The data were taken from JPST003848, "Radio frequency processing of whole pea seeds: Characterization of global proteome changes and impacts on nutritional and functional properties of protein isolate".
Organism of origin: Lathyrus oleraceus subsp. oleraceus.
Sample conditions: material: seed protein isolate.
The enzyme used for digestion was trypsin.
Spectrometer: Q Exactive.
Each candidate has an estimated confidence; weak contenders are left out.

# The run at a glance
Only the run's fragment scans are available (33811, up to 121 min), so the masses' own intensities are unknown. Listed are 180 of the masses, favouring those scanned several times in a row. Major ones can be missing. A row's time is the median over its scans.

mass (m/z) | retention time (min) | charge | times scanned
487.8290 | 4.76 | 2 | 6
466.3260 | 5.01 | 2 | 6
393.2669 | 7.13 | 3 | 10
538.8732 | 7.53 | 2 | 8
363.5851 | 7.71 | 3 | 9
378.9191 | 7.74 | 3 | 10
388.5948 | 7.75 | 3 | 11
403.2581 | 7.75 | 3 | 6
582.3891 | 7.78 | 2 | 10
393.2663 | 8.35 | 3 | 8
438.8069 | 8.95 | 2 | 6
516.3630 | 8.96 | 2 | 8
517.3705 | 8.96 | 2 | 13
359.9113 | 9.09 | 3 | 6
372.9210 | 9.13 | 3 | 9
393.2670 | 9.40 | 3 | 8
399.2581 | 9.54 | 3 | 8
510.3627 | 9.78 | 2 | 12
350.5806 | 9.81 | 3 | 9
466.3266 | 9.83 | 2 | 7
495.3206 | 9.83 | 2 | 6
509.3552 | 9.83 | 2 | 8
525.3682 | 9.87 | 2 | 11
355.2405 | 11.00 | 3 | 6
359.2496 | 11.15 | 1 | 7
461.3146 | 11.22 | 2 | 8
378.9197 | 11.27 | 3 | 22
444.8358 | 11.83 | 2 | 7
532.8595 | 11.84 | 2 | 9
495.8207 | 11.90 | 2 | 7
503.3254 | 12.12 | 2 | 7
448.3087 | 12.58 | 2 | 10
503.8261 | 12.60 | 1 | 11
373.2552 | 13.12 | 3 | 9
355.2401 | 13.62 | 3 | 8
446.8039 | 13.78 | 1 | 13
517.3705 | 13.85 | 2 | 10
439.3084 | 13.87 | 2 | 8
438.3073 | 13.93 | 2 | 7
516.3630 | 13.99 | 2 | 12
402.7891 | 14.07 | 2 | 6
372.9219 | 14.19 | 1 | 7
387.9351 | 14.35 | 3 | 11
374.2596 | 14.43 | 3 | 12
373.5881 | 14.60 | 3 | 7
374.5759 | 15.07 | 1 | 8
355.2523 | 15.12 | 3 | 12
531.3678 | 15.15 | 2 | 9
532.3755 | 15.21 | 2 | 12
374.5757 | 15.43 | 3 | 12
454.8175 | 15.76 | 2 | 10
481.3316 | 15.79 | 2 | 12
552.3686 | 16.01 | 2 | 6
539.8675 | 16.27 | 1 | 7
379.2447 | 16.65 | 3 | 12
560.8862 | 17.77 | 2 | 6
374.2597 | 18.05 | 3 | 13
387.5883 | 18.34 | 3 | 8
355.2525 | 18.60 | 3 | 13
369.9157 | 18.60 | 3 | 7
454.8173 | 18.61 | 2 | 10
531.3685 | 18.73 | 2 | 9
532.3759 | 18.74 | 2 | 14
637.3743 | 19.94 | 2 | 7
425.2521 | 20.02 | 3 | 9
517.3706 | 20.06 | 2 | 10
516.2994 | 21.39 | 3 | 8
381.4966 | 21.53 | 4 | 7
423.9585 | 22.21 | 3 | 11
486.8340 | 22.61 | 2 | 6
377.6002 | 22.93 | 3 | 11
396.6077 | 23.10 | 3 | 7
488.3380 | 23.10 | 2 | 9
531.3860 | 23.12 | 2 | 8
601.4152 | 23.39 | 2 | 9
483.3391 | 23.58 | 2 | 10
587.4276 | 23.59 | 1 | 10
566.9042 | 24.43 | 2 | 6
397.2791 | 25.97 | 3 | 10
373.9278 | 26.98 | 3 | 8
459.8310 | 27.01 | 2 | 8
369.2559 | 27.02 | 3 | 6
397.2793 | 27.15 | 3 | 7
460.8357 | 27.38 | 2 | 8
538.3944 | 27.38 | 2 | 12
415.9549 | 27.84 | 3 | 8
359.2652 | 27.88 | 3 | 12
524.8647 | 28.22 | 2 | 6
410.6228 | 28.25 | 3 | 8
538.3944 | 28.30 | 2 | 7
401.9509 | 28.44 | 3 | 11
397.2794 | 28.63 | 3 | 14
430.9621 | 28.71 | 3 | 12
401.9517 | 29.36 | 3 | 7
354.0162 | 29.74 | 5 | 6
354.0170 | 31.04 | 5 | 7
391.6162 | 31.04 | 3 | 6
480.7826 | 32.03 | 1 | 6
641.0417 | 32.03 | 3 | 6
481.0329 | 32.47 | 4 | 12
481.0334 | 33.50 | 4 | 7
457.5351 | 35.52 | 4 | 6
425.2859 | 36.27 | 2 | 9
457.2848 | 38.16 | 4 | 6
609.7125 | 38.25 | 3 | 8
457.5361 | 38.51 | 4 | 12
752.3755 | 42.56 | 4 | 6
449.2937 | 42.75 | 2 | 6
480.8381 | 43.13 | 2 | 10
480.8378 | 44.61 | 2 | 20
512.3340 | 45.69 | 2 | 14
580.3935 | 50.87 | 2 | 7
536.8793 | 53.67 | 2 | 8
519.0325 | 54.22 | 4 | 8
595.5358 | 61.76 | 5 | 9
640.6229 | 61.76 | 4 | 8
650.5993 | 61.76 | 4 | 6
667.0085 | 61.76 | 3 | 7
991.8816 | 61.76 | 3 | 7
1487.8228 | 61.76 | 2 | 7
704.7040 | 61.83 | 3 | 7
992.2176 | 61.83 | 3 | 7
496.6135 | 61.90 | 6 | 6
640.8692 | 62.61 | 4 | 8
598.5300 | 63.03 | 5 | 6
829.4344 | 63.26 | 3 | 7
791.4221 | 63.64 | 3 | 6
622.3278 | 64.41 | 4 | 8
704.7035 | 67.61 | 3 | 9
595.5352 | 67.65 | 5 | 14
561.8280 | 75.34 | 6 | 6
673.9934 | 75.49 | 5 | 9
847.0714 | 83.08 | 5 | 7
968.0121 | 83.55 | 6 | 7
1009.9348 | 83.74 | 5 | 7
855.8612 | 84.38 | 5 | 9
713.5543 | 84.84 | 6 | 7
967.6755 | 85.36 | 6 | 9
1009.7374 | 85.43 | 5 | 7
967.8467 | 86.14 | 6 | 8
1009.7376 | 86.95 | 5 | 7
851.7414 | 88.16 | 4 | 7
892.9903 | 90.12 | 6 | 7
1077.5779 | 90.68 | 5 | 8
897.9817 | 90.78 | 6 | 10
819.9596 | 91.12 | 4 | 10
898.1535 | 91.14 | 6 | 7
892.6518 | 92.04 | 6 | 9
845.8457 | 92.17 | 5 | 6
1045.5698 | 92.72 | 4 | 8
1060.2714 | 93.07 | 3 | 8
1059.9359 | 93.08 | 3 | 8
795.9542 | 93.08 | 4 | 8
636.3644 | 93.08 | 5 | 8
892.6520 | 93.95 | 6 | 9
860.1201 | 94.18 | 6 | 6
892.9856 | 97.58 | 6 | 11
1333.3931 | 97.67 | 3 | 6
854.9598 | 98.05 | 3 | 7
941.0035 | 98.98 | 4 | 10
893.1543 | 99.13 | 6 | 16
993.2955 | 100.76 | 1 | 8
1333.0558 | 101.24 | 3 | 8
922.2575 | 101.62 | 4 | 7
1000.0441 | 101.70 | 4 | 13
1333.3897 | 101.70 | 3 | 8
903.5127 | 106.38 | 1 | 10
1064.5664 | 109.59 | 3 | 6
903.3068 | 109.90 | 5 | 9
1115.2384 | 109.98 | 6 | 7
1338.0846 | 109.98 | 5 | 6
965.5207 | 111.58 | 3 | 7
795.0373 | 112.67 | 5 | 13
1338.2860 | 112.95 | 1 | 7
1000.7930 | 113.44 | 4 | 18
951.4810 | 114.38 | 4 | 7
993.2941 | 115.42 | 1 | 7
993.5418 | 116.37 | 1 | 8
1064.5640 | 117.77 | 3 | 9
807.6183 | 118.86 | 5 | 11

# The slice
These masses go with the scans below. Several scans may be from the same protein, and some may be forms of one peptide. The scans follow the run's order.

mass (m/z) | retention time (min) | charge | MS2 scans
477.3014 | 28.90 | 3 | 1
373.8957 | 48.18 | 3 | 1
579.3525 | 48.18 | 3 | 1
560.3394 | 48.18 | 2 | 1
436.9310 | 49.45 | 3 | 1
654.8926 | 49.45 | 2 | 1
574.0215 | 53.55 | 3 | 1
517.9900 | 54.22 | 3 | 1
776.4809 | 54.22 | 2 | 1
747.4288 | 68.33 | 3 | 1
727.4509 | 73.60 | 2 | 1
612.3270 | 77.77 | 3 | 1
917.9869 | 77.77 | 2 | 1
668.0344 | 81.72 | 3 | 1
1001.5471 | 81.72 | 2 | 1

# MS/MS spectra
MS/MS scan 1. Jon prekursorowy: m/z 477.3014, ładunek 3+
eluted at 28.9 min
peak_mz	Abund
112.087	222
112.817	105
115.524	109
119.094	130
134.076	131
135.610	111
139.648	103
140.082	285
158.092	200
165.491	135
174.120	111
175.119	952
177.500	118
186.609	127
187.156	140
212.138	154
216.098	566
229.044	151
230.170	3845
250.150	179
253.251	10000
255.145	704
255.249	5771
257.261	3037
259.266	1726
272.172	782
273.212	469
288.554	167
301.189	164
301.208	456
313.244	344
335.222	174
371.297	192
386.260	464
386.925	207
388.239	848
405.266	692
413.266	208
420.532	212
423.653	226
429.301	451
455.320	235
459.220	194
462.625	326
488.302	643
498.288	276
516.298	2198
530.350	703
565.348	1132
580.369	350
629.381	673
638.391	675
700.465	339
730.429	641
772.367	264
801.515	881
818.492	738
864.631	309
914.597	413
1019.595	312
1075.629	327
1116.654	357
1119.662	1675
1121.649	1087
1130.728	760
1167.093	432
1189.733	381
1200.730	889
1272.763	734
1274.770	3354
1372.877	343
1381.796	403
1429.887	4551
Peptide candidates:
- [TMT6plex]-ASQLTAK[TMT6plex]PR: 99%
Protein: Pre-tRNA nuclear export protein (KIW84_010203, A0A9D5BB72)
Annotated peaks: {"parent+": 1429.887, "cleaved tag": 230.170, "b3+": 516.298, "y8++": 565.348, "y1+": 175.119, "y5+": 801.515, "b2+": 388.239, "y2+": 272.172, "y2-NH3+": 255.145, "b4+": 629.381, "a3+": 488.302, "b5+": 730.429, "a1+": 273.212, "b1+": 301.208, "y6+": 914.597, "y4+": 700.465, "b3-H2O+": 498.288, "imm R-NH3": 112.087, "y1-NH3+": 158.092}

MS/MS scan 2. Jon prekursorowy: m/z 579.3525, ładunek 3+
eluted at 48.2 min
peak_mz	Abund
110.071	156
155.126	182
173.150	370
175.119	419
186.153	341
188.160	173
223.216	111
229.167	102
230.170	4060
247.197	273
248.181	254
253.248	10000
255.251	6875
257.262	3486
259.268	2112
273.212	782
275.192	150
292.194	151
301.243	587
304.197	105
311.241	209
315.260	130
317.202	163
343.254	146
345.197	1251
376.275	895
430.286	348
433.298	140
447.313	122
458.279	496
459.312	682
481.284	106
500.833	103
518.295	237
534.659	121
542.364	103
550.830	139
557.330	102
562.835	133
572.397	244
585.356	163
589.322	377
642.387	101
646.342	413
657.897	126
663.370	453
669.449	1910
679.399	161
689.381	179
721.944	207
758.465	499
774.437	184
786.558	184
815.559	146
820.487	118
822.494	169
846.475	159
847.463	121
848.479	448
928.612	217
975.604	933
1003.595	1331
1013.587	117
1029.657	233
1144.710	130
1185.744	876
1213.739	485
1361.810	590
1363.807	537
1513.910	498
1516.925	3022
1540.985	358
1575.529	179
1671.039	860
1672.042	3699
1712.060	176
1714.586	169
Peptide candidates:
- [TMT6plex]-DLMGK[TMT6plex]PLM[Oxidation]K[TMT6plex]: 90%
Protein: Pre-tRNA nuclear export protein (KIW84_010203, A0A9D5BB72)
Annotated peaks: {"cleaved tag": 230.170, "y4-CH4SO+": 669.449, "b5+": 1003.595, "b1+": 345.197, "a5+": 975.604, "y1+": 376.275, "a7+": 1185.744, "y2-CH4SO+": 459.312, "b2+": 458.279, "b7+": 1213.739, "b4+": 646.342, "b3+": 589.322, "a2+": 430.286, "y3-CH4SO+": 572.397, "a1+": 317.202, "b6++": 550.830}

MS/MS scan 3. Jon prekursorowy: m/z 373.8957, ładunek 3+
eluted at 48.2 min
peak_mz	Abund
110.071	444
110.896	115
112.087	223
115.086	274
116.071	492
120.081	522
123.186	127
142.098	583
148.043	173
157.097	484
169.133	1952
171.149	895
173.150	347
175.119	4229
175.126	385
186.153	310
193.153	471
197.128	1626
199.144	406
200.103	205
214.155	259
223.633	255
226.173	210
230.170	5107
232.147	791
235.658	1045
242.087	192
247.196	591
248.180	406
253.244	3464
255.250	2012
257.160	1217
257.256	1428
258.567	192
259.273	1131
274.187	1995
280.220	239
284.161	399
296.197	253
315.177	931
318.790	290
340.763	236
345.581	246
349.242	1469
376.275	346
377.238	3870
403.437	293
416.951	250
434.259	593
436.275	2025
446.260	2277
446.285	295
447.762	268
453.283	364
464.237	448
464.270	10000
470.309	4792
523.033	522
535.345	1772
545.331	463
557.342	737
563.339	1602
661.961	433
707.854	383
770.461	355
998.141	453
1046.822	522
Peptide candidates:
- [TMT6plex]-FSVSPVVR: 99%
Protein: Pre-tRNA nuclear export protein (KIW84_010203, A0A9D5BB72)
Annotated peaks: {"b2+": 464.270, "cleaved tag": 230.170, "y4+": 470.309, "y1+": 175.119, "b1+": 377.238, "b2-H2O+": 446.260, "a2+": 436.275, "y2+": 274.187, "int PV-CO": 169.133, "a3+": 535.345, "int PV": 197.128, "b3+": 563.339, "a1+": 349.242, "y2-NH3+": 257.160, "y4++": 235.658, "int VV-CO": 171.149, "y5+": 557.342, "imm F": 120.081, "b3-H2O+": 545.331, "int VV": 199.144, "int VSP": 284.161, "y4-NH3+": 453.283, "int PVV": 296.197, "imm R-NH3": 112.087}

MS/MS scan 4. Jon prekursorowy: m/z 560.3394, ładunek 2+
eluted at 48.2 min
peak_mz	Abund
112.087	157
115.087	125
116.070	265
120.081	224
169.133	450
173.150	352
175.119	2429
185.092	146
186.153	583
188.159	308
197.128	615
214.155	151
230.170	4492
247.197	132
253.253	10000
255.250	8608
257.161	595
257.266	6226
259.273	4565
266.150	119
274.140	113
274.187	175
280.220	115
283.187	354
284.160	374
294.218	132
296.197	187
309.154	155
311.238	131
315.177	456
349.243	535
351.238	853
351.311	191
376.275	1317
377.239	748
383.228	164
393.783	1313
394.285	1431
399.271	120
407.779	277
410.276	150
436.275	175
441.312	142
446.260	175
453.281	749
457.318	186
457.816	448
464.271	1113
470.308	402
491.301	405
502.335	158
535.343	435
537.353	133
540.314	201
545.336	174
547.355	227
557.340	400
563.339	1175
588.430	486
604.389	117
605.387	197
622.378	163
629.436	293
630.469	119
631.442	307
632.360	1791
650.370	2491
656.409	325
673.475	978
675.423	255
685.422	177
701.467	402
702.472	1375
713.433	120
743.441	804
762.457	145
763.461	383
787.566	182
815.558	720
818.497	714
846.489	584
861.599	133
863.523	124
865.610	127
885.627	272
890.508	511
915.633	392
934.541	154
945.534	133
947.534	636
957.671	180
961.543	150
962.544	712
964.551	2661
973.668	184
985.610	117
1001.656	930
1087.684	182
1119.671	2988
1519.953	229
Same neutral mass as scan 3, in a different charge state and at about the same time. Shared peaks include that scan's b1+, b2+, b3+, y1+, y2+, y4+ and y5+.
Peptide candidates:
- [TMT6plex]-FSVSPVVR: 99%
Protein: Pre-tRNA nuclear export protein (KIW84_010203, A0A9D5BB72)
Annotated peaks: {"cleaved tag": 230.170, "parent+": 1119.671, "b4+": 650.370, "y1+": 175.119, "b4-H2O+": 632.360, "b3+": 563.339, "b2+": 464.271, "y7+": 743.441, "y4-NH3+": 453.281, "b1+": 377.239, "a6+": 818.497, "y2-NH3+": 257.161, "b6+": 846.489, "a1+": 349.243, "a3+": 535.343, "y4+": 470.308, "y5+": 557.340, "y6+": 656.409, "imm F": 120.081, "y5-NH3+": 540.314, "y2+": 274.187, "a2+": 436.275, "b2-H2O+": 446.260, "a4+": 622.378, "imm R-NH3": 112.087}

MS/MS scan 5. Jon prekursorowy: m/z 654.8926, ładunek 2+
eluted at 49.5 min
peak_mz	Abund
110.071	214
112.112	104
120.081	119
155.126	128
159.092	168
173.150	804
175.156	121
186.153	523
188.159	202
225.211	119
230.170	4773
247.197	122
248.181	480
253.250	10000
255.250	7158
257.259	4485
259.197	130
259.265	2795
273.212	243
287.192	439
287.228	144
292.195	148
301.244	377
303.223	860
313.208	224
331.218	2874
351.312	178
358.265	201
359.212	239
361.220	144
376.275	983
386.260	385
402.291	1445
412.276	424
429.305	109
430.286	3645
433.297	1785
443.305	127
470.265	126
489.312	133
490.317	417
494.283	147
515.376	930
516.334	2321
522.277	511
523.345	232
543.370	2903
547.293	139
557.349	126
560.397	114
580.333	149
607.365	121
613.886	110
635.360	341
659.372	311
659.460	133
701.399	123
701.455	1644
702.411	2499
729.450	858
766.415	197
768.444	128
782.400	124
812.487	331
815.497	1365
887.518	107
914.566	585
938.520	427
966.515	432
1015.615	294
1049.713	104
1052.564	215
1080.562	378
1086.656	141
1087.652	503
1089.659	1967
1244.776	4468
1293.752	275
Peptide candidates:
- [TMT6plex]-TVIWM[Oxidation]GK[TMT6plex]: 99%
Protein: Pre-tRNA nuclear export protein (KIW84_010203, A0A9D5BB72)
Annotated peaks: {"cleaved tag": 230.170, "b2+": 430.286, "b3+": 543.370, "b1+": 331.218, "y4-CH4SO+": 702.411, "y3-CH4SO+": 516.334, "y2+": 433.297, "a4+": 701.455, "a2+": 402.291, "y5-CH4SO+": 815.497, "y1+": 376.275, "a3+": 515.376, "a1+": 303.223, "b4+": 729.450, "y6-CH4SO+": 914.566, "b2-H2O+": 412.276, "b5-CH4SO+": 812.487, "y1-H2O+": 358.265, "y4+": 766.415, "imm W": 159.092, "y3+": 580.333}

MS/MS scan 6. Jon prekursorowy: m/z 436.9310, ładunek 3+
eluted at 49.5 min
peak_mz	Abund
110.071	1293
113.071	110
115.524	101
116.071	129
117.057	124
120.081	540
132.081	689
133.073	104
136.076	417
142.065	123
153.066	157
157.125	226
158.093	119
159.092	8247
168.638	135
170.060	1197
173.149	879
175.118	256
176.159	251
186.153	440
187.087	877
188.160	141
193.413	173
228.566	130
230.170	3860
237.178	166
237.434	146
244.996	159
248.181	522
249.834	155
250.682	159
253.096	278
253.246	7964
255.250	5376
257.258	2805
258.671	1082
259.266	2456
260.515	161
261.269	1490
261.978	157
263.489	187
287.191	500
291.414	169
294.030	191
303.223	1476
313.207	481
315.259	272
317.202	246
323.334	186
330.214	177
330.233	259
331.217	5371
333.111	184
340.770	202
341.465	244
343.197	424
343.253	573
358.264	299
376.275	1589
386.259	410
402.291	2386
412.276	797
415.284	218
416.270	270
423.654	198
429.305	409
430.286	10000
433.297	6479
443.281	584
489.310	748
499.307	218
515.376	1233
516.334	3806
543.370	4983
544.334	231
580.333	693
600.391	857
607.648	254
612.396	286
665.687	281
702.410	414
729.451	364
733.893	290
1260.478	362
The same neutral mass as scan 5, at another charge and at about the same time. Recurring here: that scan's b1+, b2+, b3+, b4+, y1+, y2+ and y3+.
Peptide candidates:
- [TMT6plex]-TVIWM[Oxidation]GK[TMT6plex]: 99%
Protein: Pre-tRNA nuclear export protein (KIW84_010203, A0A9D5BB72)
Annotated peaks: {"b2+": 430.286, "imm W": 159.092, "y2+": 433.297, "b1+": 331.217, "b3+": 543.370, "cleaved tag": 230.170, "y3-CH4SO+": 516.334, "a2+": 402.291, "y1+": 376.275, "a1+": 303.223, "a3+": 515.376, "b2-H2O+": 412.276, "y3+": 580.333, "y4-CH4SO+": 702.410, "b4+": 729.451, "y1-H2O+": 358.264, "y2-NH3+": 416.270, "y2-H2O+": 415.284}

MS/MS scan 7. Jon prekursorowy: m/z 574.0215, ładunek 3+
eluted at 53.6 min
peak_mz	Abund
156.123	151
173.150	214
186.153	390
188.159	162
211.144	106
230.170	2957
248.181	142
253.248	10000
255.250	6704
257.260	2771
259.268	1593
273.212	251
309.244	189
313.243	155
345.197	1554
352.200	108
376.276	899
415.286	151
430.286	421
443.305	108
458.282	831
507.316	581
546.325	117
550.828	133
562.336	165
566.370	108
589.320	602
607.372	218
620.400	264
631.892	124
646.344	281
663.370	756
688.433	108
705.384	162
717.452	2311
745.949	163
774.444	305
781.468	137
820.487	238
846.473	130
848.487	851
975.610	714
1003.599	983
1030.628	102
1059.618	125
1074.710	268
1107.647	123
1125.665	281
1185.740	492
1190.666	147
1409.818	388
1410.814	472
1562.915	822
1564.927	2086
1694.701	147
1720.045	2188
Relative to scan 2, the neutral mass is about 15.99 Da lighter. The peaks in common include that scan's b1+, b2+, b3+, b4+, b5+, b6++ and y1+.
Peptide candidates:
- [TMT6plex]-DLMGK[TMT6plex]PLMK[TMT6plex]: 99%
Protein: Pre-tRNA nuclear export protein (KIW84_010203, A0A9D5BB72)
Annotated peaks: {"cleaved tag": 230.170, "y4+": 717.452, "parent+": 1720.045, "b1+": 345.197, "b5+": 1003.599, "y1+": 376.276, "b2+": 458.282, "a5+": 975.610, "b3+": 589.320, "y2+": 507.316, "a2+": 430.286, "b4+": 646.344, "y5+": 1074.710, "y3+": 620.400, "b7++": 607.372, "b6++": 550.828, "y7++": 631.892, "int MGK[TMT6plex]": 546.325, "y8++": 688.433, "y6++": 566.370}

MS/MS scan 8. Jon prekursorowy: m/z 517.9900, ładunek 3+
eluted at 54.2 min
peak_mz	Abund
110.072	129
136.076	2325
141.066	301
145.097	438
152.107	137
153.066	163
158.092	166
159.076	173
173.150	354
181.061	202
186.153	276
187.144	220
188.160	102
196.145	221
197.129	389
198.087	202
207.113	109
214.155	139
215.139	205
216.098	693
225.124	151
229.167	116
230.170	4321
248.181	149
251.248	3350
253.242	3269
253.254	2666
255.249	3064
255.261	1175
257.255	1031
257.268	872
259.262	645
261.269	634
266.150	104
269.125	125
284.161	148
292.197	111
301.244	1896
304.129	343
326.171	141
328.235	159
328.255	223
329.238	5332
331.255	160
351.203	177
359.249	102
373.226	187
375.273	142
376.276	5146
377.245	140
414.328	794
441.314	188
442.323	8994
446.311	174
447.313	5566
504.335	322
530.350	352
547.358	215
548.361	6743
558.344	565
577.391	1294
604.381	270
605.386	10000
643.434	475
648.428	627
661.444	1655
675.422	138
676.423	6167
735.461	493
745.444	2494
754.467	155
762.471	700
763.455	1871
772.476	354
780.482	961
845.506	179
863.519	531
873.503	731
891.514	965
Peptide candidates:
- [TMT6plex]-VIYASQLTAK[TMT6plex]: 99%
Protein: Pre-tRNA nuclear export protein (KIW84_010203, A0A9D5BB72)
Annotated peaks: {"b3+": 605.386, "b2+": 442.323, "y3+": 548.361, "b4+": 676.423, "y2+": 447.313, "b1+": 329.238, "y1+": 376.276, "cleaved tag": 230.170, "b5-H2O+": 745.444, "imm Y": 136.076, "a1+": 301.244, "b5+": 763.455, "y4+": 661.444, "a3+": 577.391, "b6+": 891.514, "a2+": 414.328, "b6-H2O+": 873.503, "int SQ": 216.098, "a4+": 648.428, "a6+": 863.519, "a5+": 735.461, "y4-H2O+": 643.434, "int LT-H2O": 197.129, "y5-NH3+": 772.476, "y3-H2O+": 530.350, "int AS-H2O": 141.066, "int LT-CO": 187.144, "int LT": 215.139, "int SQ-H2O": 198.087, "int AS": 159.076, "y1-NH3+": 359.249}

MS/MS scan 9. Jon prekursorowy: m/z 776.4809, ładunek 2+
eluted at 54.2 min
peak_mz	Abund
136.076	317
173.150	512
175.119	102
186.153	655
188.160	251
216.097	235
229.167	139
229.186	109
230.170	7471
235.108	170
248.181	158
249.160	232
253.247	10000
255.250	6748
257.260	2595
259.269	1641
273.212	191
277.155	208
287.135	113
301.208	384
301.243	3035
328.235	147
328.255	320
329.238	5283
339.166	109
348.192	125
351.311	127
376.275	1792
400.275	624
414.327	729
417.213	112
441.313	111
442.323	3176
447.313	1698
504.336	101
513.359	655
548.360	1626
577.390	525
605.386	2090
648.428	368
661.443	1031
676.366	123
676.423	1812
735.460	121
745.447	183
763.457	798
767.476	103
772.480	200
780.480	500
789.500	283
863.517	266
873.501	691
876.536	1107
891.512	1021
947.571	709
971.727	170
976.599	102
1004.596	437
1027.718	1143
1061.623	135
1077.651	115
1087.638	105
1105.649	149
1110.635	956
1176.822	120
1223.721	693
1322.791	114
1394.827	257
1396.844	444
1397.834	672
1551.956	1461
Same neutral mass as scan 8, in a different charge state and at about the same time. Recurring here: scan 8's b3+, b4+, b5+, b6+, y1+, y2+, y3+ and y4+.
Peptide candidates:
- [TMT6plex]-VIYASQLTAK[TMT6plex]: 99%
Protein: Pre-tRNA nuclear export protein (KIW84_010203, A0A9D5BB72)
Annotated peaks: {"cleaved tag": 230.170, "b1+": 329.238, "b2+": 442.323, "a1+": 301.243, "b3+": 605.386, "b4+": 676.423, "y1+": 376.275, "y2+": 447.313, "y3+": 548.360, "parent+": 1551.956, "y6+": 876.536, "y4+": 661.443, "b6+": 891.512, "y8+": 1110.635, "b5+": 763.457, "a2+": 414.327, "y7+": 947.571, "y9+": 1223.721, "b6-H2O+": 873.501, "a3+": 577.390, "b7+": 1004.596, "a4+": 648.428, "imm Y": 136.076, "y5+": 789.500, "a6+": 863.517, "int SQ": 216.097, "int IY-CO": 249.160, "int IY": 277.155, "y5-NH3+": 772.480, "b5-H2O+": 745.447, "int YA": 235.108, "b8+": 1105.649, "int IYA": 348.192, "a5+": 735.460, "a8+": 1077.651, "int ASQ": 287.135, "b8-H2O+": 1087.638, "parent-H2O++": 767.476, "a7+": 976.599}

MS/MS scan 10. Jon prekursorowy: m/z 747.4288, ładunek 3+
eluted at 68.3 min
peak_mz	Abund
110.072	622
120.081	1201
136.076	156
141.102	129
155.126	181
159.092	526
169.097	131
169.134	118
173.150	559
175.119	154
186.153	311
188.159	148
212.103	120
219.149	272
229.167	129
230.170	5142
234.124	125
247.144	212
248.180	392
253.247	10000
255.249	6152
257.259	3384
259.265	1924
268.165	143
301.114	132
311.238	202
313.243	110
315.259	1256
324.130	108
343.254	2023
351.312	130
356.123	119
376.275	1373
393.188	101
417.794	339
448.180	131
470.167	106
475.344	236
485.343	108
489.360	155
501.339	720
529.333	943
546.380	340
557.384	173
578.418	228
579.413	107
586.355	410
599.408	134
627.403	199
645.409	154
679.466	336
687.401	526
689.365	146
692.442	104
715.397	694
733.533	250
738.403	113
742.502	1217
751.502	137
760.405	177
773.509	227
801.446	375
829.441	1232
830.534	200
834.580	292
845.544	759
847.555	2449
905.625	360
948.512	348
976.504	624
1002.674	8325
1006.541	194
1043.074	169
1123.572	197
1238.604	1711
Peptide candidates:
- [TMT6plex]-LWGENFFDPATK[TMT6plex]K[TMT6plex]: 99%
Protein: Pre-tRNA nuclear export protein (KIW84_010203, A0A9D5BB72)
Annotated peaks: {"y5+": 1002.674, "cleaved tag": 230.170, "b1+": 343.254, "b8+": 1238.604, "y1+": 376.275, "a1+": 315.259, "b5+": 829.441, "imm F": 120.081, "b2+": 529.333, "a2+": 501.339, "b4+": 715.397, "b6+": 976.504, "imm W": 159.092, "a4+": 687.401, "b3+": 586.355, "a5+": 801.446, "y4+": 905.625, "a6+": 948.512, "y3++": 417.794, "y3+": 834.580, "y2+": 733.533, "int PATK[TMT6plex]": 627.403, "b7+": 1123.572, "int GEN": 301.114, "int GENF": 448.180}

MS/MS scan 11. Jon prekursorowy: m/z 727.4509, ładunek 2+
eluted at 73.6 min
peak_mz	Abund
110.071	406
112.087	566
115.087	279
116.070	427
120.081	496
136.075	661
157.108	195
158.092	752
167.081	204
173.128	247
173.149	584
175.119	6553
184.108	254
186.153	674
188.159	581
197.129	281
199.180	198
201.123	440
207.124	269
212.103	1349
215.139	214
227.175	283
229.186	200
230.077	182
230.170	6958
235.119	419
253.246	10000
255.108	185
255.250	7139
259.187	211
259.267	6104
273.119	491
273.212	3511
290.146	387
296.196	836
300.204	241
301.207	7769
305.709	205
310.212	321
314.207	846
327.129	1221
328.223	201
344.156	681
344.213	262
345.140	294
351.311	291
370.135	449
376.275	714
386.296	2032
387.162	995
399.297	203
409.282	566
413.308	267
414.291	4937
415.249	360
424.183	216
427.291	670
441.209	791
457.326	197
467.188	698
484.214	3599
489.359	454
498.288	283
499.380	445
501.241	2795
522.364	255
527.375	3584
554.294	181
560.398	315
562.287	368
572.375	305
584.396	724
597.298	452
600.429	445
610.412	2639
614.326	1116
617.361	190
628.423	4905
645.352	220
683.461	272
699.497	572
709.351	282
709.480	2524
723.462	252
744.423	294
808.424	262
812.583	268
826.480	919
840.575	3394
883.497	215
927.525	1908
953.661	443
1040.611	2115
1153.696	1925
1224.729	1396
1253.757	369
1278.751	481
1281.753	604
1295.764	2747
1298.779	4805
Peptide candidates:
- [TMT6plex]-AILTVLLPNDR: 75%
Annotated peaks: {"b1+": 301.207, "cleaved tag": 230.170, "y1+": 175.119, "b2+": 414.291, "b4+": 628.423, "y4-NH3+": 484.214, "b3+": 527.375, "a1+": 273.212, "b6+": 840.575, "y4+": 501.241, "b4-H2O+": 610.412, "b5-H2O+": 709.480, "y9+": 1040.611, "a2+": 386.296, "y10+": 1153.696, "y8+": 927.525, "int PN": 212.103, "int PND": 327.129, "y5+": 614.326, "y3-NH3+": 387.162, "y7+": 826.480, "int LTV": 314.207, "int LTV-H2O": 296.196, "y1-NH3+": 158.092, "int ILTV": 427.291, "imm R-NH3": 112.087, "y2-NH3+": 273.119, "y5-NH3+": 597.298, "a4+": 600.429, "a3+": 499.380, "b7+": 953.661, "int TV": 201.123, "y2+": 290.146, "int ILT-H2O": 310.212, "int IL": 227.175, "int LT-H2O": 197.129, "a6+": 812.583, "int PN-CO": 184.108, "int TV-CO": 173.128, "int LT": 215.139, "int ILT": 328.223, "int IL-CO": 199.180, "y1-H2O+": 157.108, "int ND": 230.077}

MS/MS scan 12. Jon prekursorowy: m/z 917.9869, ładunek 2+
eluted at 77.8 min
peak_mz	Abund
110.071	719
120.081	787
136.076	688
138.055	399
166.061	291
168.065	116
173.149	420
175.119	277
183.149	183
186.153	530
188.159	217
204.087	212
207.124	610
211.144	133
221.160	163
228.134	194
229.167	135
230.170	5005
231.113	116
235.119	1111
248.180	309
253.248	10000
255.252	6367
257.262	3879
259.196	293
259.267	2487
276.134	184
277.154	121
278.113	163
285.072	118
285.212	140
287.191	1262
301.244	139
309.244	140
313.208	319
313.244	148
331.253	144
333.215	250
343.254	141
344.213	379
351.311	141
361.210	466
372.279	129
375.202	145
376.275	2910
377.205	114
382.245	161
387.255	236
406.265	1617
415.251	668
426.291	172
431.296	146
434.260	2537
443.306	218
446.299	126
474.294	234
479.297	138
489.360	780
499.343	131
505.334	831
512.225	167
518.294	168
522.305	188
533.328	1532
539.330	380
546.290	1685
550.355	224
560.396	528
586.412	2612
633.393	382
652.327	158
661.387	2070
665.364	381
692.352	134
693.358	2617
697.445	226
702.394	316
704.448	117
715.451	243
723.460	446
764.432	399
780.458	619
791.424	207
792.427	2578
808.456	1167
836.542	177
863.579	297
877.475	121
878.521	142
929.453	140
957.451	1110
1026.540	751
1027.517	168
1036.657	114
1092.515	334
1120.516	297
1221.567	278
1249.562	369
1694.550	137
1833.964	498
Peptide candidates:
- [+229.1629]-GFVQFC[+45.9877]YEPIK[+229.1629]: 90%
Protein: Pre-tRNA nuclear export protein (KIW84_010203, A0A9D5BB72)
Annotated peaks: {"cleaved tag": 230.170, "y1+": 376.275, "y3+": 586.412, "b2+": 434.260, "b4+": 661.387, "a2+": 406.265, "b3+": 533.328, "b1+": 287.191, "b5+": 808.456, "b6+": 957.451, "a3+": 505.334, "imm F": 120.081, "y2+": 489.360, "imm Y": 136.076, "a5+": 780.458, "a4+": 633.393, "b8+": 1249.562, "a7+": 1092.515, "b7+": 1120.516, "a1+": 259.196, "a8+": 1221.567, "y4+": 715.451, "y4-H2O+": 697.445, "b5-NH3+": 791.424, "y6+": 1027.517, "int FVQ": 375.202, "y5+": 878.521, "a6+": 929.453, "y9-H2O++": 692.352}
Likely also present: [TMT6plex]-NAMFVPHYNLNANSIIYALK[TMT6plex] (3+, m/z 917.84): b2+ 415.251, b3+ 546.290, y3+ 560.396, b4+ 693.358, y4+ 723.460, b5+ 792.427, y5+ 836.542, b7+ 1026.540, y7+ 1036.657

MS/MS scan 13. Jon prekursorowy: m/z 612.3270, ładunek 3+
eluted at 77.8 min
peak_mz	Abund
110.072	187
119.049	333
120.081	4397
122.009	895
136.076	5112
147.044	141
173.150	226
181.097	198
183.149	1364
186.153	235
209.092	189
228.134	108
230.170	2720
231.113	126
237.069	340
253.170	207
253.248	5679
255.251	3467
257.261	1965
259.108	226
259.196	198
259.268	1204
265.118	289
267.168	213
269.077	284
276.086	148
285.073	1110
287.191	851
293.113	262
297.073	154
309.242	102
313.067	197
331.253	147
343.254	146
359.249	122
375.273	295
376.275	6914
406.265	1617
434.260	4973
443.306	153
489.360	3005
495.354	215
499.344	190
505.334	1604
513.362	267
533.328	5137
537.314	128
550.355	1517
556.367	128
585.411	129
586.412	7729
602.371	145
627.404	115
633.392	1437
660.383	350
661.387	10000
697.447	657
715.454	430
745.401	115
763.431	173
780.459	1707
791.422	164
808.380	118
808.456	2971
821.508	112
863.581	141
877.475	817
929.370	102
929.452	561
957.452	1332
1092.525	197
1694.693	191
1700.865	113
The same neutral mass as scan 12, at another charge and at about the same time. The peaks in common include scan 12's b3+, b4+, b5+, b6+, y1+, y2+, y3+ and y4+.
Peptide candidates:
- [+229.1629]-GFVQFC[+45.9877]YEPIK[+229.1629]: 90%
Protein: Pre-tRNA nuclear export protein (KIW84_010203, A0A9D5BB72)
Annotated peaks: {"b4+": 661.387, "y3+": 586.412, "y1+": 376.275, "b3+": 533.328, "imm Y": 136.076, "b2+": 434.260, "imm F": 120.081, "y2+": 489.360, "b5+": 808.456, "cleaved tag": 230.170, "a5+": 780.459, "a2+": 406.265, "a3+": 505.334, "a4+": 633.392, "b6+": 957.452, "int C[+45.9877]Y-CO": 285.073, "b1+": 287.191, "y4-H2O+": 697.447, "a6+": 929.452, "y4+": 715.454, "int YE-CO": 265.118, "int FC[+45.9877]-CO": 269.077, "int YE": 293.113, "a1+": 259.196, "int C[+45.9877]Y": 313.067, "b5-NH3+": 791.422, "int FC[+45.9877]": 297.073, "y1-NH3+": 359.249, "int VQ": 228.134}

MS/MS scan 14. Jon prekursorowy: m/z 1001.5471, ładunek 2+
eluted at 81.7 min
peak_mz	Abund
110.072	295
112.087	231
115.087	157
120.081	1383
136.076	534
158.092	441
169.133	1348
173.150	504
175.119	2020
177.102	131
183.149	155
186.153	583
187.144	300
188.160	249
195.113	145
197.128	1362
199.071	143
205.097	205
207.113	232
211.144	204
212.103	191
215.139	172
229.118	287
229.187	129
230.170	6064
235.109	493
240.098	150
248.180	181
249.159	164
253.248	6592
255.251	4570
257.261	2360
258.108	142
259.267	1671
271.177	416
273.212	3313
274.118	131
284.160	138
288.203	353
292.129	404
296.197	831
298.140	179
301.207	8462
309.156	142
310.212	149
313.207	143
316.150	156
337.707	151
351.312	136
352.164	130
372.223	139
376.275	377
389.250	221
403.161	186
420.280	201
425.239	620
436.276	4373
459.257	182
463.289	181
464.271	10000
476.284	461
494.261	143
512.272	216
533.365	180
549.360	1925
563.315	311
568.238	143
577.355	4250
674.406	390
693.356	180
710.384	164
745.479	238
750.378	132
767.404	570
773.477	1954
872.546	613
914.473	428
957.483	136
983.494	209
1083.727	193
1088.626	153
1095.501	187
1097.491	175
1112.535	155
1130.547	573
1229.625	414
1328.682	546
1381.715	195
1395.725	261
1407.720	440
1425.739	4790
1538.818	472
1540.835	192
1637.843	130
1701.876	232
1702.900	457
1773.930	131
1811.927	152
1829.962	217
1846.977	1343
Peptide candidates:
- [TMT6plex]-AYLPVVESFGFSSTLR: 99%
Protein: a variant or close relative of Pre-tRNA nuclear export protein (KIW84_010203, A0A9D5BB72)
Annotated peaks: {"b2+": 464.271, "b1+": 301.207, "cleaved tag": 230.170, "y13+": 1425.739, "a2+": 436.276, "b3+": 577.355, "a1+": 273.212, "y1+": 175.119, "b5+": 773.477, "a3+": 549.360, "imm F": 120.081, "int PV": 197.128, "int PV-CO": 169.133, "int PVV": 296.197, "int PVVE": 425.239, "b6+": 872.546, "y10+": 1130.547, "y7+": 767.404, "y12+": 1328.682, "imm Y": 136.076, "int SF": 235.109, "y14+": 1538.818, "y4+": 476.284, "y1-NH3+": 158.092, "y13-H2O+": 1407.720, "y8+": 914.473, "y2-NH3+": 271.177, "y11+": 1229.625, "int SFG": 292.129, "b4+": 674.406, "y2+": 288.203, "y5+": 563.315, "int TL-CO": 187.144, "int VE": 229.118, "a5+": 745.479, "int SF-CO": 207.113, "y15+": 1701.876, "imm R-NH3": 112.087, "y3+": 389.250, "int PVVES": 512.272, "y9-H2O+": 983.494, "int FG": 205.097, "int LP": 211.144, "y4-NH3+": 459.257, "y6-NH3+": 693.356, "int VES-H2O": 298.140, "int TL": 215.139, "y6+": 710.384, "int VES": 316.150, "int LP-CO": 183.149, "y10-H2O+": 1112.535, "b8+": 1088.626, "int LPV": 310.212, "y3-NH3+": 372.223, "y7-NH3+": 750.378, "int SFG-H2O": 274.118, "int FG-CO": 177.102, "int FGF": 352.164}

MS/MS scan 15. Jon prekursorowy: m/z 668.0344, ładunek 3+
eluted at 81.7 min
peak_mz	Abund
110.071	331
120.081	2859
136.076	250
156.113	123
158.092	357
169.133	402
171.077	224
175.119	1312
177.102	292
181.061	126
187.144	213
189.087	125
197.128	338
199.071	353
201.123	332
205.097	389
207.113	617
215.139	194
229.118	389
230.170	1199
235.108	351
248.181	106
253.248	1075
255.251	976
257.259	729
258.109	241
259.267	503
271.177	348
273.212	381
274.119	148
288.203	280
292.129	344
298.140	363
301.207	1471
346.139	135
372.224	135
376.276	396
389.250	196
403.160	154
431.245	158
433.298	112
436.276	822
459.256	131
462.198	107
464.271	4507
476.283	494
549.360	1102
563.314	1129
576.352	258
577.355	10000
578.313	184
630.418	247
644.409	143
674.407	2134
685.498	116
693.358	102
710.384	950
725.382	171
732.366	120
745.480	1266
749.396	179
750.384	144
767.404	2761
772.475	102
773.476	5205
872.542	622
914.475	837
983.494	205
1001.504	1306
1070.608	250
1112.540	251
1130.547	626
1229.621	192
Same neutral mass as scan 14, at another charge and at about the same time. Recurring here: scan 14's y3+, y4+, y5+, y6+, y7+, y8+, y10+ and y11+.
Peptide candidates:
- [TMT6plex]-AYLPVVESFGFSSTLR: 99%
Protein: a variant or close relative of Pre-tRNA nuclear export protein (KIW84_010203, A0A9D5BB72)
Annotated peaks: {"b3+": 577.355, "b5+": 773.476, "b2+": 464.271, "imm F": 120.081, "y7+": 767.404, "b4+": 674.407, "b1+": 301.207, "y1+": 175.119, "y9+": 1001.504, "a5+": 745.480, "cleaved tag": 230.170, "y5+": 563.314, "a3+": 549.360, "y6+": 710.384, "y8+": 914.475, "a2+": 436.276, "y10+": 1130.547, "b6+": 872.542, "int SF-CO": 207.113, "y4+": 476.283, "int PV-CO": 169.133, "int VE": 229.118, "int FG": 205.097, "a1+": 273.212, "y1-NH3+": 158.092, "int SF": 235.108, "y2-NH3+": 271.177, "int SFG": 292.129, "int PV": 197.128, "int VE-CO": 201.123, "int FG-CO": 177.102, "y2+": 288.203, "y10-H2O+": 1112.540, "imm Y": 136.076, "b8-H2O+": 1070.608, "int ST-H2O": 171.077, "int TL-CO": 187.144, "y9-H2O+": 983.494, "y3+": 389.250, "int TL": 215.139, "y11+": 1229.621, "y7-H2O+": 749.396, "int SFG-H2O": 274.119, "y7-NH3+": 750.384, "y3-NH3+": 372.224, "y4-NH3+": 459.256, "int ST": 189.087, "y6-NH3+": 693.358}

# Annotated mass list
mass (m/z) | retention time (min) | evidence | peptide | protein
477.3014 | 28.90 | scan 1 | [TMT6plex]-ASQLTAK[TMT6plex]PR | Pre-tRNA nuclear export protein (A0A9D5BB72)
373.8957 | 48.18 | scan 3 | [TMT6plex]-FSVSPVVR | Pre-tRNA nuclear export protein (A0A9D5BB72)
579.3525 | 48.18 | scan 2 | [TMT6plex]-DLMGK[TMT6plex]PLM[Oxidation]K[TMT6plex] | Pre-tRNA nuclear export protein (A0A9D5BB72)
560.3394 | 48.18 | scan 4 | [TMT6plex]-FSVSPVVR | Pre-tRNA nuclear export protein (A0A9D5BB72)
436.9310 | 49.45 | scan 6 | [TMT6plex]-TVIWM[Oxidation]GK[TMT6plex] | Pre-tRNA nuclear export protein (A0A9D5BB72)
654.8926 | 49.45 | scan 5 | [TMT6plex]-TVIWM[Oxidation]GK[TMT6plex] | Pre-tRNA nuclear export protein (A0A9D5BB72)
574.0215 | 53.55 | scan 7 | [TMT6plex]-DLMGK[TMT6plex]PLMK[TMT6plex] | Pre-tRNA nuclear export protein (A0A9D5BB72)
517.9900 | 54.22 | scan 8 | [TMT6plex]-VIYASQLTAK[TMT6plex] | Pre-tRNA nuclear export protein (A0A9D5BB72)
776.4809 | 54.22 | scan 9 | [TMT6plex]-VIYASQLTAK[TMT6plex] | Pre-tRNA nuclear export protein (A0A9D5BB72)
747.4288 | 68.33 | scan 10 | [TMT6plex]-LWGENFFDPATK[TMT6plex]K[TMT6plex] | Pre-tRNA nuclear export protein (A0A9D5BB72)
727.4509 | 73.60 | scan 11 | [TMT6plex]-AILTVLLPNDR (uncertain) | -
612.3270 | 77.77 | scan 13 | [+229.1629]-GFVQFC[+45.9877]YEPIK[+229.1629] | Pre-tRNA nuclear export protein (A0A9D5BB72)
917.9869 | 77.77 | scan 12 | [+229.1629]-GFVQFC[+45.9877]YEPIK[+229.1629] | Pre-tRNA nuclear export protein (A0A9D5BB72)
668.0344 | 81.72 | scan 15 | [TMT6plex]-AYLPVVESFGFSSTLR | a variant or close relative of Pre-tRNA nuclear export protein (A0A9D5BB72)
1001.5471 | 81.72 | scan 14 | [TMT6plex]-AYLPVVESFGFSSTLR | a variant or close relative of Pre-tRNA nuclear export protein (A0A9D5BB72)

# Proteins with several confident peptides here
- Scans 1, 2, 3, 4, 5, 6, 7, 8, 9, 10, 12, 13, 14 and 15: 8 peptides of Pre-tRNA nuclear export protein (KIW84_010203, A0A9D5BB72) or of its close relatives.